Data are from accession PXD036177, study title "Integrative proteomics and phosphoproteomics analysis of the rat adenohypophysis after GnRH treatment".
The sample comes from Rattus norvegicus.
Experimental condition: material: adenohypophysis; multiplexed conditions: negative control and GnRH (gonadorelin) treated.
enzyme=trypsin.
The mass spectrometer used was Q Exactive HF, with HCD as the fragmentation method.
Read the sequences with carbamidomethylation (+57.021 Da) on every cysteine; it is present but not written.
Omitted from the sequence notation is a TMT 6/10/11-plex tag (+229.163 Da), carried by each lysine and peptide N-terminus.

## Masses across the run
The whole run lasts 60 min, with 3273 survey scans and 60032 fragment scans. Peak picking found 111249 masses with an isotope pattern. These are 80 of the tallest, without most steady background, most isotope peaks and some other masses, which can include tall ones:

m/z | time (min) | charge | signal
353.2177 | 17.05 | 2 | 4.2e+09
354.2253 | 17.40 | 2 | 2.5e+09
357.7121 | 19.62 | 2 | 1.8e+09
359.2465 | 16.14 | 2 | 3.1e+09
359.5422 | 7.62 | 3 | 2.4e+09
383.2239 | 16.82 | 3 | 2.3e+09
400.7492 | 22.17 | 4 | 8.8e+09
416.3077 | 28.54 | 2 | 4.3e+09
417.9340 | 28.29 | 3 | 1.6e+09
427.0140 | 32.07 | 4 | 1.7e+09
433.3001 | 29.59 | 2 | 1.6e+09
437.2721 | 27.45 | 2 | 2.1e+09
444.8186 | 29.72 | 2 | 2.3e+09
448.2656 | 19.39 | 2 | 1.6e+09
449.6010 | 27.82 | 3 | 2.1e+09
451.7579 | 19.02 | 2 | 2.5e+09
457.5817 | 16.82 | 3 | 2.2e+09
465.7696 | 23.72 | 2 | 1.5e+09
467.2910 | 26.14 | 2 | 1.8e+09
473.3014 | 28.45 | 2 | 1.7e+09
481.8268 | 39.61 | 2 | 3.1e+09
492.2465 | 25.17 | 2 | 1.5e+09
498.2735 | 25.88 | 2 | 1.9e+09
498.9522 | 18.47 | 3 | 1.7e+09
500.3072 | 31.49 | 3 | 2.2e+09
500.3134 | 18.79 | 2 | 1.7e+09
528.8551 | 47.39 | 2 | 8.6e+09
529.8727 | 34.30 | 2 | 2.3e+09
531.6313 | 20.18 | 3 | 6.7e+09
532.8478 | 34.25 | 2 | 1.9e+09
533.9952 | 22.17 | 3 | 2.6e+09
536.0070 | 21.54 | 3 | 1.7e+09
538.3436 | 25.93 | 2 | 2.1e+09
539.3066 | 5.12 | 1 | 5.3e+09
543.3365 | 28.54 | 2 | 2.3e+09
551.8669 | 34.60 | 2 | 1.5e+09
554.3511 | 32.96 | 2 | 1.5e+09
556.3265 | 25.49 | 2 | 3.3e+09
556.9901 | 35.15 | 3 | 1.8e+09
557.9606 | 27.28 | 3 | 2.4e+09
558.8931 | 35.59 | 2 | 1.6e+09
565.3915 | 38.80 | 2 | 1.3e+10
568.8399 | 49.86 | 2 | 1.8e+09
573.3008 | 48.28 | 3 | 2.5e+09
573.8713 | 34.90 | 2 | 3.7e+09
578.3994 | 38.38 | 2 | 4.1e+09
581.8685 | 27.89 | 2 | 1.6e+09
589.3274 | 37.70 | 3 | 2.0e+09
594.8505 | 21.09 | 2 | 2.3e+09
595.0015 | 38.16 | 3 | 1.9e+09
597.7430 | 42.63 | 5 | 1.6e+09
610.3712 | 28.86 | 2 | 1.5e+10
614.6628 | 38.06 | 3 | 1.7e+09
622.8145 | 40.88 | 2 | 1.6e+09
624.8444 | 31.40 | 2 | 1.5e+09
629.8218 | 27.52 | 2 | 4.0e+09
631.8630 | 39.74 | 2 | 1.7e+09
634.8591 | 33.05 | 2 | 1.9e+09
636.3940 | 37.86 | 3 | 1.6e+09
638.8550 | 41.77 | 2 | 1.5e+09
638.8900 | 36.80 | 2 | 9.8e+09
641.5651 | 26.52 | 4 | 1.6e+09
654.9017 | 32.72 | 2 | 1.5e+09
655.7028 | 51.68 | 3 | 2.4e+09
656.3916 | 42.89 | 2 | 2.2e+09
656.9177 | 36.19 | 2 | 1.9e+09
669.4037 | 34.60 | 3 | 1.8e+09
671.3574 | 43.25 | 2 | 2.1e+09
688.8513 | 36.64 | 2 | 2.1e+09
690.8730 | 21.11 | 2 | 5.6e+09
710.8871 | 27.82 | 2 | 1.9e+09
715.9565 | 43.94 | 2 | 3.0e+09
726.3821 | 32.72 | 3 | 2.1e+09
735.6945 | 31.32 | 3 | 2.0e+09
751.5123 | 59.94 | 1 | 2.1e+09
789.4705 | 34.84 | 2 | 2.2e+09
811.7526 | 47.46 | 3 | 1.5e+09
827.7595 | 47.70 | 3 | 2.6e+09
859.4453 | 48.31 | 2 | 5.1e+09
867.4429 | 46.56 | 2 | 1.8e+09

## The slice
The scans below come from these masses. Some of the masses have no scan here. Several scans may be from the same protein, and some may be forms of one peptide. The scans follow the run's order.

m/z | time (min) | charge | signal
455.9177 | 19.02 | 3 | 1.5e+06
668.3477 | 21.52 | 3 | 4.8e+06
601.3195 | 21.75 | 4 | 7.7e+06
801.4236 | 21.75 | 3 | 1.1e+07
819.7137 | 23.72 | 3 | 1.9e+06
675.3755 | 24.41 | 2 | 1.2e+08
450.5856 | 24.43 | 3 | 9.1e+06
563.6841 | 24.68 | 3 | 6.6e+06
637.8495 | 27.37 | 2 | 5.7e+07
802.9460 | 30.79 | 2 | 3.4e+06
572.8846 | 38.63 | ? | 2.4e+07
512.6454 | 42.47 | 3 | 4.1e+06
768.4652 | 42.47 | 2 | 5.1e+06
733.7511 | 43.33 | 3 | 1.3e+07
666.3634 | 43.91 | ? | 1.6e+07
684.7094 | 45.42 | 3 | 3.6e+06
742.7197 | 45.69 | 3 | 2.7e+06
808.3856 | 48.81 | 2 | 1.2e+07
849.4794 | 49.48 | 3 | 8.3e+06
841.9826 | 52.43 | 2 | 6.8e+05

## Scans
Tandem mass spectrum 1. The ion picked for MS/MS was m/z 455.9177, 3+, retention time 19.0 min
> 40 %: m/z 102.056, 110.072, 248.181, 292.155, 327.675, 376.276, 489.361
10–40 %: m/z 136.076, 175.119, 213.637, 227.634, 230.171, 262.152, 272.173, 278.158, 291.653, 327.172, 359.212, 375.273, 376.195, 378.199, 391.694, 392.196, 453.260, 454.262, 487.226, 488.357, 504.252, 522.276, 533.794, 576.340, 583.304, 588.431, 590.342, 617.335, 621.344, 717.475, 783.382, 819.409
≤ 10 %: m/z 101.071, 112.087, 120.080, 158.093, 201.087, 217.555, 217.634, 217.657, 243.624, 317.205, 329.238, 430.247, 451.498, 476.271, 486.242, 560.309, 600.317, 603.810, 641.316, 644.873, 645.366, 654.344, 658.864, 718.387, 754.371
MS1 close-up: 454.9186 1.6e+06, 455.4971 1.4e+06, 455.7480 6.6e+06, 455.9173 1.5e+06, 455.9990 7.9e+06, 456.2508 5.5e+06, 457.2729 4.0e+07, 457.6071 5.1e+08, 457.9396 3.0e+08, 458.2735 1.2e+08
Ions assigned: y1 +R at 175.119, y5 at 560.309, y6 +G at 617.335, y7 +T at 718.387, b1 +V at 329.238, b2 +M[Oxidation] at 476.271, y1-17 at 158.093, y6-17 at 600.317, imm(R-17) at 112.087, cleaved tag at 230.171
Proposed sequence: VM[Oxidation]ATTGGTNLR (prob. 0.90)
Protein: Probable ATP-dependent RNA helicase DDX6 (Ddx6, D3ZD73)

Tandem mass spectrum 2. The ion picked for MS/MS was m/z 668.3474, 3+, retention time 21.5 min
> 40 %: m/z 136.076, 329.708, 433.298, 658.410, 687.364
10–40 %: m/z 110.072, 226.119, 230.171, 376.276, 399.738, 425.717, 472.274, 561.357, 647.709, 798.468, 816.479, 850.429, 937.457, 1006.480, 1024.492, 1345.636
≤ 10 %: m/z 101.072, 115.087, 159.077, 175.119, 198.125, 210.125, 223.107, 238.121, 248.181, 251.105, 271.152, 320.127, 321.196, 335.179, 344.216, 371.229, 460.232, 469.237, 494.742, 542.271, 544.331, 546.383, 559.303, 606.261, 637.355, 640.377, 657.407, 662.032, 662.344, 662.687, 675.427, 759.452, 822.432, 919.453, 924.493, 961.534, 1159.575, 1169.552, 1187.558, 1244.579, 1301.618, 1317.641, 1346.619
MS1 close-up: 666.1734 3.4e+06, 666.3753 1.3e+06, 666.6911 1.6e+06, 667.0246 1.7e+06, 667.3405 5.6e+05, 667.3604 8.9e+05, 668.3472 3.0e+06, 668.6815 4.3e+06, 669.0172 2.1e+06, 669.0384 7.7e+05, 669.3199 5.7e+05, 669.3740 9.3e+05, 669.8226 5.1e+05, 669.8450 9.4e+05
Ions assigned: y1 +K at 376.276, y2 +G at 433.298, y3 +Q at 561.357, y4 +P at 658.410, y4^2 at 329.708, y5 +T at 759.452, y6 +G at 816.479, b1 +N at 344.216, b2 +Q at 472.274, b3 +S at 559.303, b4 +Q at 687.364, b5 +Y at 850.429, b6 +S at 937.457, b7 +S at 1024.492, b8 +Y at 1187.558, b9 +G at 1244.579, b10 +T at 1345.636, y3-17 at 544.331, y4-17^2 at 321.196, y5-18^2 at 371.229, y6-18 at 798.468, y6-18^2 at 399.738, y7-18 at 961.534, b6-18 at 919.453, b7-18 at 1006.480, b8-18 at 1169.552, a5 at 822.432, prec-18^3 at 662.344, int GT at 159.077, int PQ-28 at 198.125, int YS-28 at 223.107, int PQ at 226.119, int YS at 251.105, imm(Q) at 101.072, imm(Y) at 136.076, cleaved tag at 230.171
Proposed sequence: NQSQYSSYGTPQGK (prob. 0.99)
Protein: Interleukin enhancer-binding factor 3 (Ilf3, Q9JIL3)

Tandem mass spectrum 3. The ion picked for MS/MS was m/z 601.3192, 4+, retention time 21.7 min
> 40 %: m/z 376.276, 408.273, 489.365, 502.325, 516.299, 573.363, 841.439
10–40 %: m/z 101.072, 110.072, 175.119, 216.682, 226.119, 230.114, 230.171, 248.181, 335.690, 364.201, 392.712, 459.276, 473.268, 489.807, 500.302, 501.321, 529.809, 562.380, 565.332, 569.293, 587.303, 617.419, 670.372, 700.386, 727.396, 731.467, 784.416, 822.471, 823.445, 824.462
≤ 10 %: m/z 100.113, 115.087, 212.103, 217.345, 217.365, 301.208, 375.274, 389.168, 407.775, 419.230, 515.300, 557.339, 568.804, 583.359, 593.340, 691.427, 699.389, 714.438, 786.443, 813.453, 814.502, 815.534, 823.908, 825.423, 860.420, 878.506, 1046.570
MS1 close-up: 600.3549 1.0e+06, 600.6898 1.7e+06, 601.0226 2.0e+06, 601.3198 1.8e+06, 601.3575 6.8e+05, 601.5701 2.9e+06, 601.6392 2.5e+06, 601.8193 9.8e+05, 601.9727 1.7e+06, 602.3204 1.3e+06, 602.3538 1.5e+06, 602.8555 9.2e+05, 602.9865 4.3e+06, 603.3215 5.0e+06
Ions assigned: y1 +K at 376.276, y2 +L at 489.365, y3 +Q at 617.419, y4 +N at 731.467, y5 +M[Oxidation] at 878.506, b1 +A at 301.208, b3 +SA at 459.276, b4 +G at 516.299, b6 +PG at 670.372, b7 +G at 727.396, b8 +G at 784.416, b9 +G at 841.439, y4-17 at 714.438, y5-64 at 814.502, int GPG at 212.103, int AGP at 226.119, imm(Q) at 101.072, cleaved tag at 230.171
Proposed sequence: ASAGPGGGGPQTQTQM[Oxidation]NQLK (prob. 0.99)
Protein: Probable ATP-dependent RNA helicase DDX6 (Ddx6, D3ZD73)

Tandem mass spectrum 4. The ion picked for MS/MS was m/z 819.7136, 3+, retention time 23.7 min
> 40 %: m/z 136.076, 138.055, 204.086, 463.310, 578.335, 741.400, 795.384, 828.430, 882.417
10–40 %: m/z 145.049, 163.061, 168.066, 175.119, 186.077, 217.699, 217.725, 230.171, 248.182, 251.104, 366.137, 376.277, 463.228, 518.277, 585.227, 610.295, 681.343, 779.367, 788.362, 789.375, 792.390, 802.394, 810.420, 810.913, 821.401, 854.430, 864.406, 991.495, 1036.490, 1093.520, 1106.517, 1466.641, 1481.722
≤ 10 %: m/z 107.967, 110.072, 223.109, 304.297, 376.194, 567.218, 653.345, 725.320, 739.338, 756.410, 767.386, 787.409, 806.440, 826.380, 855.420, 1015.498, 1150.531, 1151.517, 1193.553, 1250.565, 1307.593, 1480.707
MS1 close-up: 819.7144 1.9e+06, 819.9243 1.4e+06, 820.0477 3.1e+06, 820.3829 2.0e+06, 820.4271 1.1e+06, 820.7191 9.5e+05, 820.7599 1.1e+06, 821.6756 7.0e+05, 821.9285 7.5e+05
Ions assigned: y1 +K at 376.277, y2 +S at 463.310, y3 +D at 578.335, y4 +Y at 741.400, y5 +S at 828.430, y6 +Y at 991.495, y7 +D at 1106.517, y8 +S at 1193.553, y9 +G at 1250.565, y10 +G at 1307.593, y14^2 at 788.362, b3 +SNS at 518.277, b4 +Y at 681.343, b5 +N at 795.384, b6 +S at 882.417, b8 +PG at 1036.490, b9 +G at 1093.520, b10 +G at 1150.531, b14 at 1466.641, y5-18 at 810.420, b6-18 at 864.406, a4 at 653.345, a5 at 767.386, int SY-28 at 223.109, int SY at 251.104, imm(Y) at 136.076, cleaved tag at 230.171
Proposed sequence: SNSYNSPGGGGGSDYSYDSK (prob. 0.99)
Protein: Interleukin enhancer-binding factor 3 (Ilf3, Q9JIL3)

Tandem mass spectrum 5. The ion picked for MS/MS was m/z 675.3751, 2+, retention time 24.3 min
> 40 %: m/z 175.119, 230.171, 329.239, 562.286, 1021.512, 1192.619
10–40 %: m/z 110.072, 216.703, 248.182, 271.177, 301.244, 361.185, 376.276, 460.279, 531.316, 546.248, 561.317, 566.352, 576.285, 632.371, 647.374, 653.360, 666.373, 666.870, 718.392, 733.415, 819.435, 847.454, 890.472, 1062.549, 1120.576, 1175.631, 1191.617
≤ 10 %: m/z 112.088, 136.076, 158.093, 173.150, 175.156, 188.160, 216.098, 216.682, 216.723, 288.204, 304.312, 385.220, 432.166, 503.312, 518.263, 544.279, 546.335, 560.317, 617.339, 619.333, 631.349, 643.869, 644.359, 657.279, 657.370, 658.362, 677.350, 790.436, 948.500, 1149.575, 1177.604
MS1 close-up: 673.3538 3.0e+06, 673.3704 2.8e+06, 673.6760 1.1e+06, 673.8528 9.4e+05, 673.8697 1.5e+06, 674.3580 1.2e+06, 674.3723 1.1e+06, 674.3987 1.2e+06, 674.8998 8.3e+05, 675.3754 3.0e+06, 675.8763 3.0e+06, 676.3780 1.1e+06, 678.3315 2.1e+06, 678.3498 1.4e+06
Relative to scan 1, this peptide measures about 16.00 Da lighter. The peaks in common include that scan's b1, y1, y5, y6 and y7. Moved by the same mass: that scan's b2 to 460.279.
Ions assigned: y1 +R at 175.119, y2 +L at 288.204, y5 +GTN at 560.317, y6 +G at 617.339, y7 +T at 718.392, y8 +T at 819.435, y9 +A at 890.472, y10 +M at 1021.512, b1 +V at 329.239, b2 +M at 460.279, b3 +A at 531.316, b4 +T at 632.371, b5 +T at 733.415, b6 +G at 790.436, b7 +G at 847.454, b8 +T at 948.500, b9 +N at 1062.549, b10 +L at 1175.631, y1-17 at 158.093, y2-17 at 271.177, y3-17 at 385.220, a1 at 301.244, prec-18^2 at 666.373, int TN at 216.098, imm(R-17) at 112.088, cleaved tag at 230.171, prec-18^2 iso1 at 666.870
Proposed sequence: VMATTGGTNLR (prob. 0.99)
Protein: Probable ATP-dependent RNA helicase DDX6 (Ddx6, D3ZD73)

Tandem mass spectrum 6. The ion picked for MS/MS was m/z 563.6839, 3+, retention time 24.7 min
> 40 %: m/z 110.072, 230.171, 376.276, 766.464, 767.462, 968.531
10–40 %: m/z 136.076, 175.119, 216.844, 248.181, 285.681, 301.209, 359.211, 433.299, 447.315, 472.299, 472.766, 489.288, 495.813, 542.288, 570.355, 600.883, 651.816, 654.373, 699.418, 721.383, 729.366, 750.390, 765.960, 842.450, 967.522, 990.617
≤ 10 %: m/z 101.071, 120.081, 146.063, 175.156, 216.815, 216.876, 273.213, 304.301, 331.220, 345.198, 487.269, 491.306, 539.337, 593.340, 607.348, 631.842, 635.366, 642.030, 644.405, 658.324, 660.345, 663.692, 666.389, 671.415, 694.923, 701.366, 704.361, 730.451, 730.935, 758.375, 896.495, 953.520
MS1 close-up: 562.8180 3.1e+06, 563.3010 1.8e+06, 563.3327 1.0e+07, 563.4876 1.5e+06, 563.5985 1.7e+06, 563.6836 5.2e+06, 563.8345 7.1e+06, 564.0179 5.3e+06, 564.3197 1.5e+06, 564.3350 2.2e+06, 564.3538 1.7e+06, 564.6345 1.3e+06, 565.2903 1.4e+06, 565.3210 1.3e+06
Ions assigned: y1 +K at 376.276, y4 +PCK at 990.617, y4^2 at 495.813, y6^2 +PL at 600.883, y7^2 +S at 644.405, y8^2 +T at 694.923, b1 +A at 301.209, b3 +TS at 489.288, b5 +PL at 699.418, a1 at 273.213, cleaved tag at 230.171
Proposed sequence: ATSPLPCKK (prob. 0.99)
Protein: Inositol-3-phosphate synthase 1 (Isyna1, Q6AYK3)

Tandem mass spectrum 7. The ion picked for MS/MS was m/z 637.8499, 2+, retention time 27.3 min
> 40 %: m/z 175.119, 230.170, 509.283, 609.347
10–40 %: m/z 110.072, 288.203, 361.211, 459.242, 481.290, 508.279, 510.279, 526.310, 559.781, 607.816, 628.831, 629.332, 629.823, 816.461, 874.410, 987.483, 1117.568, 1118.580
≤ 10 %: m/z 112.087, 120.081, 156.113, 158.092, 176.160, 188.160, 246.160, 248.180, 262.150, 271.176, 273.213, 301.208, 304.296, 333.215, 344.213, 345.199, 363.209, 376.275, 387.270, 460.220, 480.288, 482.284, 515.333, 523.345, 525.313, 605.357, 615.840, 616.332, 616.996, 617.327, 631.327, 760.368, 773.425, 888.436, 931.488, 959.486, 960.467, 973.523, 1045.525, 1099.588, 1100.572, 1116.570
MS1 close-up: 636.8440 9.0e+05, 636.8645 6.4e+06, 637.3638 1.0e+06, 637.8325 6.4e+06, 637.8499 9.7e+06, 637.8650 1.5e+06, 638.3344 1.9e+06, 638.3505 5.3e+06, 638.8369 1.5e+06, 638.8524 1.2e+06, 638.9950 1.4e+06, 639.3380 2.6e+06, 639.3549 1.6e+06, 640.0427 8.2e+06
Ions assigned: y1 +R at 175.119, y2 +L at 288.203, y4 +NL at 515.333, y7 +TAE at 816.461, y8 +D at 931.488, b1 +N at 344.213, b2 +D at 459.242, b4 +TA at 631.327, b5 +E at 760.368, b6 +N at 874.410, b7 +L at 987.483, b8 +L at 1100.572, y1-17 at 158.092, y2-17 at 271.176, prec-17^2 at 629.332, imm(R-17) at 112.087, cleaved tag at 230.170
Proposed sequence: NDTAENLLR (prob. 0.99)
Protein: Inositol-3-phosphate synthase 1 (Isyna1, Q6AYK3)

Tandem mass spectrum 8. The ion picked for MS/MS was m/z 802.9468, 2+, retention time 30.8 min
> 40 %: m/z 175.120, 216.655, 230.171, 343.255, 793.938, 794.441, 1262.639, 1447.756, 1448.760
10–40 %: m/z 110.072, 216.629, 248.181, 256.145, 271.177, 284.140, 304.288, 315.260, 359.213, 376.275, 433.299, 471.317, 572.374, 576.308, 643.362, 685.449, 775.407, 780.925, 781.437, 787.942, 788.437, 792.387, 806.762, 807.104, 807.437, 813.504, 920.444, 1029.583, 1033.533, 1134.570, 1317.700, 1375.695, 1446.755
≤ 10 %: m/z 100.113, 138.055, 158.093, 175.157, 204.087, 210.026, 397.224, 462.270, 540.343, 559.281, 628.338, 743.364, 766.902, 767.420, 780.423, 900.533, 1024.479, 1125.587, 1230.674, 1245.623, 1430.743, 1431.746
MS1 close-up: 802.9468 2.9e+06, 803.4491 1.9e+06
Ions assigned: y1 +R at 175.120, y4 +SSL at 462.270, y5 +N at 576.308, y7 +SE at 792.387, y8 +Q at 920.444, y9 +L at 1033.533, y10 +T at 1134.570, y11 +Q at 1262.639, b1 +L at 343.255, b2 +Q at 471.317, b4 +TL at 685.449, b5 +Q at 813.504, b6 +S at 900.533, b7 +E at 1029.583, b9 +NS at 1230.674, b10 +S at 1317.700, y1-17 at 158.093, y2-17 at 271.177, y5-17 at 559.281, y11-17 at 1245.623, a1 at 315.260, prec-18^2 at 793.938, prec-17^2 at 794.441, cleaved tag at 230.171
Proposed sequence: LQTLQSENSSLR (prob. 0.99)
Protein: ARF GTPase-activating protein GIT2 (Git2, Q66H91)

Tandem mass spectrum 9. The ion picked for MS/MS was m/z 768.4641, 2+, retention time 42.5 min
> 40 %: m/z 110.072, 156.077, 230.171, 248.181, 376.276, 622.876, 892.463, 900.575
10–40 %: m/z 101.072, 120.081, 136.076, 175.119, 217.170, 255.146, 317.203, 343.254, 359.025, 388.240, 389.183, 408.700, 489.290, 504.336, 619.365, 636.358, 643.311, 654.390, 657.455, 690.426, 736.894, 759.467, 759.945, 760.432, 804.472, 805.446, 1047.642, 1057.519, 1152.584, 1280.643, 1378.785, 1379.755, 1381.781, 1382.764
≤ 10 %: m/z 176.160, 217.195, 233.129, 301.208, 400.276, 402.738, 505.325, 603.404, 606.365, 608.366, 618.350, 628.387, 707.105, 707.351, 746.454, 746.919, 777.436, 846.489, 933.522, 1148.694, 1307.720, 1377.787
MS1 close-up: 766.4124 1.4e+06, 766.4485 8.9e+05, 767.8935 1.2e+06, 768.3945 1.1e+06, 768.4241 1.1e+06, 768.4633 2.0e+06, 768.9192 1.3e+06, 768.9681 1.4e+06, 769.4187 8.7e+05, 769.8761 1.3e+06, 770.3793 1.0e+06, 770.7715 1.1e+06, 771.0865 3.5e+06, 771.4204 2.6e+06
Ions assigned: y1 +K at 376.276, y2 +Q at 504.336, y3 +V at 603.404, y6 +PLS at 900.575, y7 +F at 1047.642, y8 +T at 1148.694, b1 +S at 317.203, b2 +A at 388.240, b3 +T at 489.290, b4 +F at 636.358, b6 +PL at 846.489, b7 +S at 933.522, b4-18 at 618.350, a4 at 608.366, prec-18^2 at 759.467, prec-17^2 at 759.945, imm(Q) at 101.072, imm(F) at 120.081, cleaved tag at 230.171
Proposed sequence: SATFPLSVQK (prob. 0.99)
Protein: Probable ATP-dependent RNA helicase DDX6 (Ddx6, D3ZD73)

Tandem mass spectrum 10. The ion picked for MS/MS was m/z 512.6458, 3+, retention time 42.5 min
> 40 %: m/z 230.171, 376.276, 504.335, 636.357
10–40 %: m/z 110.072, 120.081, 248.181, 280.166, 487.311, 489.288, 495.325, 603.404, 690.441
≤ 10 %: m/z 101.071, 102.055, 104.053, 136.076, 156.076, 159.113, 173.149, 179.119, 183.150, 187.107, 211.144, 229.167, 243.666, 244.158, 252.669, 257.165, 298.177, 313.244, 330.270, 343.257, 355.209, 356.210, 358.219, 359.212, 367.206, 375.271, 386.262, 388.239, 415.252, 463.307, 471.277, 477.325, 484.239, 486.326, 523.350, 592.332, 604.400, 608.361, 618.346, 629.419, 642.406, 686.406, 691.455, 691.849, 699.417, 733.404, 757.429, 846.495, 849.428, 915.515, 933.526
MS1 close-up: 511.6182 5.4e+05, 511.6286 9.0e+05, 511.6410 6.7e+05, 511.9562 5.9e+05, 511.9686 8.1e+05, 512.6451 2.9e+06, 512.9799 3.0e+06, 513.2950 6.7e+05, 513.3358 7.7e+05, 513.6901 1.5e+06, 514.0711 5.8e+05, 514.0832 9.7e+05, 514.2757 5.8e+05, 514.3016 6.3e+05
Same neutral mass as scan 9, in a different charge state and at about the same time. The peaks in common include scan 9's b2, b3, b4, b6, b7, y1, y2 and y3.
Ions assigned: y1 +K at 376.276, y2 +Q at 504.335, y2^2 at 252.669, y3 +V at 603.404, y4 +S at 690.441, b2 +SA at 388.239, b3 +T at 489.288, b4 +F at 636.357, b5 +P at 733.404, b6 +L at 846.495, b7 +S at 933.526, y2-18 at 486.326, y2-17 at 487.311, y2-17^2 at 244.158, b3-18 at 471.277, b4-18 at 618.346, b7-18 at 915.515, a4 at 608.361, int SV-28 at 159.113, int PL-28 at 183.150, int SV at 187.107, int PL at 211.144, int PLS-18 at 280.166, int PLS at 298.177, imm(Q) at 101.071, imm(F) at 120.081, cleaved tag at 230.171
Proposed sequence: SATFPLSVQK (prob. 0.99)
Protein: Probable ATP-dependent RNA helicase DDX6 (Ddx6, D3ZD73)

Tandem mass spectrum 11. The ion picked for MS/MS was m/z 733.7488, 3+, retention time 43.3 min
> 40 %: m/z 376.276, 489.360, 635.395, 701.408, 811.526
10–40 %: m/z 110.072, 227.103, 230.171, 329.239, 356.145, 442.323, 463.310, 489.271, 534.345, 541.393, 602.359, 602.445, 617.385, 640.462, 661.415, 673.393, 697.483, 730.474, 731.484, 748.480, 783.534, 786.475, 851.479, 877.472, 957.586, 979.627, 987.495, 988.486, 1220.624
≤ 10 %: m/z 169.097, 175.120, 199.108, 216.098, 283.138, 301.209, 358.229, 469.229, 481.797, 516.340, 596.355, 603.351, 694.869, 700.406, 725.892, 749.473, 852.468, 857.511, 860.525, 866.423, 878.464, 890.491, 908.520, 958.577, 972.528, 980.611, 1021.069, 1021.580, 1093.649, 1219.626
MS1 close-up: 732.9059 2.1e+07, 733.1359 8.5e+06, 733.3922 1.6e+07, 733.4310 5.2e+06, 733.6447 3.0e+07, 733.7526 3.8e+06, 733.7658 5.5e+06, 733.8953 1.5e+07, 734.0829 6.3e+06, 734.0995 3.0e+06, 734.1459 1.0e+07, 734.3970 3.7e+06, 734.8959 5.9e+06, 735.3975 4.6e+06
Ions assigned: y1 +K at 376.276, y2 +S at 463.310, y3 +A at 534.345, y4 +T at 635.395, y5 +L at 748.480, y6 +C at 908.520, y9 +NTN[Ammonia-loss] at 1220.624, b1 +V at 329.239, b2 +I at 442.323, b3 +V at 541.393, b4 +V at 640.462, b5 +G at 697.483, b6 +N at 811.526, b8 +PA at 979.627, b9 +N at 1093.649, y3-18 at 516.340, y4-18 at 617.385, y5-18 at 730.474, y6-18 at 890.491, a6 at 783.534, int PA at 169.097, int NT at 216.098, cleaved tag at 230.171
Proposed sequence: VIVVGNPANTN[Ammonia-loss]CLTASK (prob. 0.65); else VIVVGNPAN[Ammonia-loss]TNCLTASK (prob. 0.10)
Protein: Malate dehydrogenase, cytoplasmic (Mdh1, O88989), if the peptide is right

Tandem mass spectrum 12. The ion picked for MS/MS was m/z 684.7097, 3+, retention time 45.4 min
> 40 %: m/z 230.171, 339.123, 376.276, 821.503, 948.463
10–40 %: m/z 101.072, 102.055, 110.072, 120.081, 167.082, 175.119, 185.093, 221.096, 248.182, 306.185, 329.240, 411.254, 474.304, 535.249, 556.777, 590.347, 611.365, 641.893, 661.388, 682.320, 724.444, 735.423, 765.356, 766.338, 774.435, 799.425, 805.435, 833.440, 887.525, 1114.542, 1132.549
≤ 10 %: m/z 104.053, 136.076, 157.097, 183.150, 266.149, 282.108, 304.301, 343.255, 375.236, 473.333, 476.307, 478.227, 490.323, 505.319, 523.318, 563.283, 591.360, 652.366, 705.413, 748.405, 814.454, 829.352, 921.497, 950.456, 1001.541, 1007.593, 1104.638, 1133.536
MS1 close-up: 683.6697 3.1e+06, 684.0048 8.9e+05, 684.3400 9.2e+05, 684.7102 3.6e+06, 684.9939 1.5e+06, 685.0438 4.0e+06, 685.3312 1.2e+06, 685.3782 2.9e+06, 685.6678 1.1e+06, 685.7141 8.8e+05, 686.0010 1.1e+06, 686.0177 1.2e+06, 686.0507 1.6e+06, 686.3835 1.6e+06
Ions assigned: y1 +R at 175.119, y3 +LS at 375.236, y4 +V at 474.304, y5 +H at 611.365, y5^2 at 306.185, y6 +L at 724.444, y7 +P at 821.503, y7^2 at 411.254, y9 +SV at 1007.593, b1 +V at 329.240, b2 +F at 476.307, b3 +N at 590.347, b4 +A at 661.388, b6 +GD at 833.440, b7 +D at 948.463, b9 +PS at 1132.549, b9-18 at 1114.542, int PS-28 at 157.097, int PS-18 at 167.082, int PS at 185.093, imm(H) at 110.072, imm(F) at 120.081, cleaved tag at 230.171
Proposed sequence: VFNAGDDPSVPLHVLSR (prob. 0.99)
Protein: Protein phosphatase 1 regulatory subunit (Ppp1r3d, D3ZZ26)

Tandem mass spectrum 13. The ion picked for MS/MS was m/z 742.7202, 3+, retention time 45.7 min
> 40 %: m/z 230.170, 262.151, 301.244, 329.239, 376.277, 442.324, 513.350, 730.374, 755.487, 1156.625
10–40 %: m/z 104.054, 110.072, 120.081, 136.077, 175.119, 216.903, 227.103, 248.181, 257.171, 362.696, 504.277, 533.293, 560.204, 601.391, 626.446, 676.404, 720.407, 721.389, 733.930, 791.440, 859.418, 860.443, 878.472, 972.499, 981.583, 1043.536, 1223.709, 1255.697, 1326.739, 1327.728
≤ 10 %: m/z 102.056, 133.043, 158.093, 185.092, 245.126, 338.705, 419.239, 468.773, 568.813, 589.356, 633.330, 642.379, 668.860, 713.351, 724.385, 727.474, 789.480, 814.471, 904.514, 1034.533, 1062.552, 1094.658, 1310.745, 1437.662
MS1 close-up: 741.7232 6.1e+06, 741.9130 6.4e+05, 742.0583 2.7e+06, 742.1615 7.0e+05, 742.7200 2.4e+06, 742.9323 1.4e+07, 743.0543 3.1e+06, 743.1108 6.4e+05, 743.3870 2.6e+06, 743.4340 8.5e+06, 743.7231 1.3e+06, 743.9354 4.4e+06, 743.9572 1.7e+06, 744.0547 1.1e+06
Ions assigned: y1 +K at 376.277, y2^2 +H at 257.171, y3 +Y at 676.404, y3^2 at 338.705, y4 +L at 789.480, y5 +D at 904.514, b1 +V at 329.239, b3 +M[Oxidation]L at 589.356, b4 +M at 720.407, b5 +A at 791.440, b6 +S at 878.472, b8 +PS at 1062.552, b11 +MED at 1437.662, b6-64 at 814.471, b6-18 at 860.443, a1 at 301.244, prec-64^3 at 721.389, int PSMED at 560.204, imm(E) at 102.056, imm(M) at 104.054, imm(H) at 110.072, imm(Y) at 136.077, cleaved tag at 230.170
Proposed sequence: VM[Oxidation]LMASPSMEDLYHK (prob. 0.90); else VMLM[Oxidation]ASPSMEDLYHK (prob. 0.05)
Protein: Cell division cycle and apoptosis regulator protein 1 (Ccar1, D4A2P1)

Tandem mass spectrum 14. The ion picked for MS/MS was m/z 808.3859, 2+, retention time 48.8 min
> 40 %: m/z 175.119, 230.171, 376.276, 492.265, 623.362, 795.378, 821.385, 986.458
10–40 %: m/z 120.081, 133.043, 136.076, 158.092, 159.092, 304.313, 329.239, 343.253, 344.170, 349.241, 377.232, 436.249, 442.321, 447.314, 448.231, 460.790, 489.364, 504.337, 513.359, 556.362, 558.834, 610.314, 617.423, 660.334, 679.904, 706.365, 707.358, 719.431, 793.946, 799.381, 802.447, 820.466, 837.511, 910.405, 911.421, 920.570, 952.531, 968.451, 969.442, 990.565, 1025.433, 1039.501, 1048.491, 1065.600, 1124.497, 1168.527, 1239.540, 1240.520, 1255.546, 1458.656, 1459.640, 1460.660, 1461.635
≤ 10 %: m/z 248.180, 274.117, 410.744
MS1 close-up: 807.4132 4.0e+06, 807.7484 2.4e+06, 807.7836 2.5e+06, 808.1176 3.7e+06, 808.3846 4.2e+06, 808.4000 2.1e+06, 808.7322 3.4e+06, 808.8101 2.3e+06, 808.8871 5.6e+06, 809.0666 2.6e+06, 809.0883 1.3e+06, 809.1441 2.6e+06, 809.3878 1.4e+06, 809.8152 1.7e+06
Ions assigned: y1 +R at 175.119, y3 +SW at 448.231, y6 +FAE at 795.378, y7 +D at 910.405, y8 +D at 1025.433, y9 +V at 1124.497, y10 +D at 1239.540, b1 +F at 377.232, b2 +D at 492.265, b4 +VD at 706.365, b5 +D at 821.385, b6 +F at 968.451, b7 +A at 1039.501, b8 +E at 1168.527, b9 +S at 1255.546, y1-17 at 158.092, y2-17 at 344.170, a1 at 349.241, prec-18^2 at 799.381, imm(F) at 120.081, imm(W) at 159.092, cleaved tag at 230.171
Proposed sequence: FDVDDFAESWR (prob. 0.99)
Protein: BMP-binding endothelial regulator protein (Bmper, A6JYA2)

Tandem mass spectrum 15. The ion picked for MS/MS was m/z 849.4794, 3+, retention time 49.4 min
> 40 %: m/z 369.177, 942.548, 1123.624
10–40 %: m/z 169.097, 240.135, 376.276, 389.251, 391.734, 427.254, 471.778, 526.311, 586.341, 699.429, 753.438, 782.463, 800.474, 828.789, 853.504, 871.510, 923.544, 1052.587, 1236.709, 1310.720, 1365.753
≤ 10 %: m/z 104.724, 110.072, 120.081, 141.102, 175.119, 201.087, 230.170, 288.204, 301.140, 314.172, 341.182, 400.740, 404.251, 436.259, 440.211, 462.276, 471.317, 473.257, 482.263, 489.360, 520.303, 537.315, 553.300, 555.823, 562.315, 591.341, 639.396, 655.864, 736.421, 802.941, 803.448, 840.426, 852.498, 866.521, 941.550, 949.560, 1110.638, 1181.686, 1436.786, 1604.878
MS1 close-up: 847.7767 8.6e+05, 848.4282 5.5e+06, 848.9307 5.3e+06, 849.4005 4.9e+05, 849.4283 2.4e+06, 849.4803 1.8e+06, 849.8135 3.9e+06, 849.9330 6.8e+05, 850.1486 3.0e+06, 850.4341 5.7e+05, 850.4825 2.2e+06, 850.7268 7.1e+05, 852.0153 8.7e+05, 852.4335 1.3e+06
Ions assigned: y1 +R at 175.119, y2 +I at 288.204, y3 +T at 389.251, y4 +H at 526.311, y5 +L at 639.396, y6 +N at 753.438, y7 +L at 866.521, y8 +G at 923.544, y8^2 at 462.276, y9 +E at 1052.587, y10 +A at 1123.624, y10^2 at 562.315, y11 +I at 1236.709, y12 +E at 1365.753, y13 +A at 1436.786, y15 +PA at 1604.878, y15^2 at 802.941, b2 +QD at 473.257, b3 +L at 586.341, b4 +L at 699.429, b5 +T at 800.474, b6 +A at 871.510, b7 +A at 942.548, b9 +PA at 1110.638, b11 +AE at 1310.720, b5-18 at 782.463, b6-18 at 853.504, int AP-28 at 141.102, int AP at 169.097, int AE at 201.087, int AAP at 240.135, int AEI at 314.172, int TAAP at 341.182, int PAAE at 369.177, int PAAEI at 482.263, int PAAEIA at 553.300, imm(H) at 110.072, cleaved tag at 230.170, y15^2 iso1 at 803.448
Proposed sequence: QDLLTAAPAAEIAEGLNLHTIR (prob. 0.99)
Protein: ADP-ribosylation factor-like protein 3 (Arl3, P37996)

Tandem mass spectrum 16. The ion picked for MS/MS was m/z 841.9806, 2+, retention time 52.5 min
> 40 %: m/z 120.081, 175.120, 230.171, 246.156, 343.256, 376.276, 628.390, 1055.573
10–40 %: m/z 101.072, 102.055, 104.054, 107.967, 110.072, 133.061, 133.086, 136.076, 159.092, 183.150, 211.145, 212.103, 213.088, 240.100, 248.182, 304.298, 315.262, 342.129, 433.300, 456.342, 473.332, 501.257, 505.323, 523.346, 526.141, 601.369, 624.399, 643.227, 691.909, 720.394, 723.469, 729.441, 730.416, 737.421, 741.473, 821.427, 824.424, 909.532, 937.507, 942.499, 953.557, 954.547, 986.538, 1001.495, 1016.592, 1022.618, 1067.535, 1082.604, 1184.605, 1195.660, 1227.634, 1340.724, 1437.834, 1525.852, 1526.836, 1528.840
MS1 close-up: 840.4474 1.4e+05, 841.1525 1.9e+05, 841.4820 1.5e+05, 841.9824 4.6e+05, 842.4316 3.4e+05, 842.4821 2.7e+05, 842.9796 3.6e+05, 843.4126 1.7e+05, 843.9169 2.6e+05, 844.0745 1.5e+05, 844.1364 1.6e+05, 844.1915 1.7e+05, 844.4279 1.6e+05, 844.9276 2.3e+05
Ions assigned: y1 +R at 175.120, y2 +A at 246.156, y5 +LLE at 601.369, y6 +E at 730.416, y8 +PD at 942.499, y9 +L at 1055.573, y11 +GD at 1227.634, y12 +L at 1340.724, b1 +L at 343.256, b2 +L at 456.342, b4 +GD at 628.390, b5 +L at 741.473, b7 +PD at 953.557, b8 +E at 1082.604, b9 +L at 1195.660, b5-18 at 723.469, a1 at 315.262, int PDE at 342.129, imm(E) at 102.055, cleaved tag at 230.171
Proposed sequence: LLGDLPDELLEAR (prob. 0.99)
Protein: Telomere length regulation protein TEL2 homolog (Telo2, D3ZQ30)

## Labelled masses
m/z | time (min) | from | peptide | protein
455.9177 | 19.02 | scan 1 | VM[Oxidation]ATTGGTNLR | Ddx6
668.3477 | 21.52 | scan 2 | NQSQYSSYGTPQGK | Ilf3
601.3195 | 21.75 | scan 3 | ASAGPGGGGPQTQTQM[Oxidation]NQLK | Ddx6
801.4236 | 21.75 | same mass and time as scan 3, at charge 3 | ASAGPGGGGPQTQTQM[Oxidation]NQLK | Ddx6
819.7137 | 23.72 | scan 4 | SNSYNSPGGGGGSDYSYDSK | Ilf3
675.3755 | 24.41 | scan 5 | VMATTGGTNLR | Ddx6
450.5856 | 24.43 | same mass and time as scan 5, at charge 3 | VMATTGGTNLR | Ddx6
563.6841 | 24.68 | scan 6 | ATSPLPCKK | Isyna1
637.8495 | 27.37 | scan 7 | NDTAENLLR | Isyna1
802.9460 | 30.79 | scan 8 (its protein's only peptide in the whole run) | LQTLQSENSSLR | Git2 (rests on one peptide)
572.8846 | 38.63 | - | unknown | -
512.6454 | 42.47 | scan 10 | SATFPLSVQK | Ddx6
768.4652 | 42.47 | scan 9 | SATFPLSVQK | Ddx6
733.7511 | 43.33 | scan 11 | VIVVGNPANTN[Ammonia-loss]CLTASK (uncertain) | Mdh1, if the peptide is right
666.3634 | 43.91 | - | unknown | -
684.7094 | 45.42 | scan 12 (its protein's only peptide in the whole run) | VFNAGDDPSVPLHVLSR | Ppp1r3d (rests on one peptide)
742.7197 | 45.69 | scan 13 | VM[Oxidation]LMASPSMEDLYHK (site uncertain) | Ccar1
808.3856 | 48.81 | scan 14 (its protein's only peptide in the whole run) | FDVDDFAESWR | Bmper (rests on one peptide)
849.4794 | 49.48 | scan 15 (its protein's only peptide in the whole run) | QDLLTAAPAAEIAEGLNLHTIR | Arl3 (rests on one peptide)
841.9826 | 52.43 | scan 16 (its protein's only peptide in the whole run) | LLGDLPDELLEAR | Telo2 (rests on one peptide)

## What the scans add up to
- Scans 1, 3, 5, 9 and 10: 3 peptides of Probable ATP-dependent RNA helicase DDX6 (Ddx6, D3ZD73). These scans cover residues 27-46, 196-206 and 277-286 of its 483 residues.
- Scans 2 and 4: 2 peptides of Interleukin enhancer-binding factor 3 (Ilf3, Q9JIL3). These scans cover residues 761-774 and 789-808 of its 897 residues.
- Scans 6 and 7: 2 peptides of Inositol-3-phosphate synthase 1 (Isyna1, Q6AYK3). These scans cover residues 242-250 and 522-530 of its 557 residues.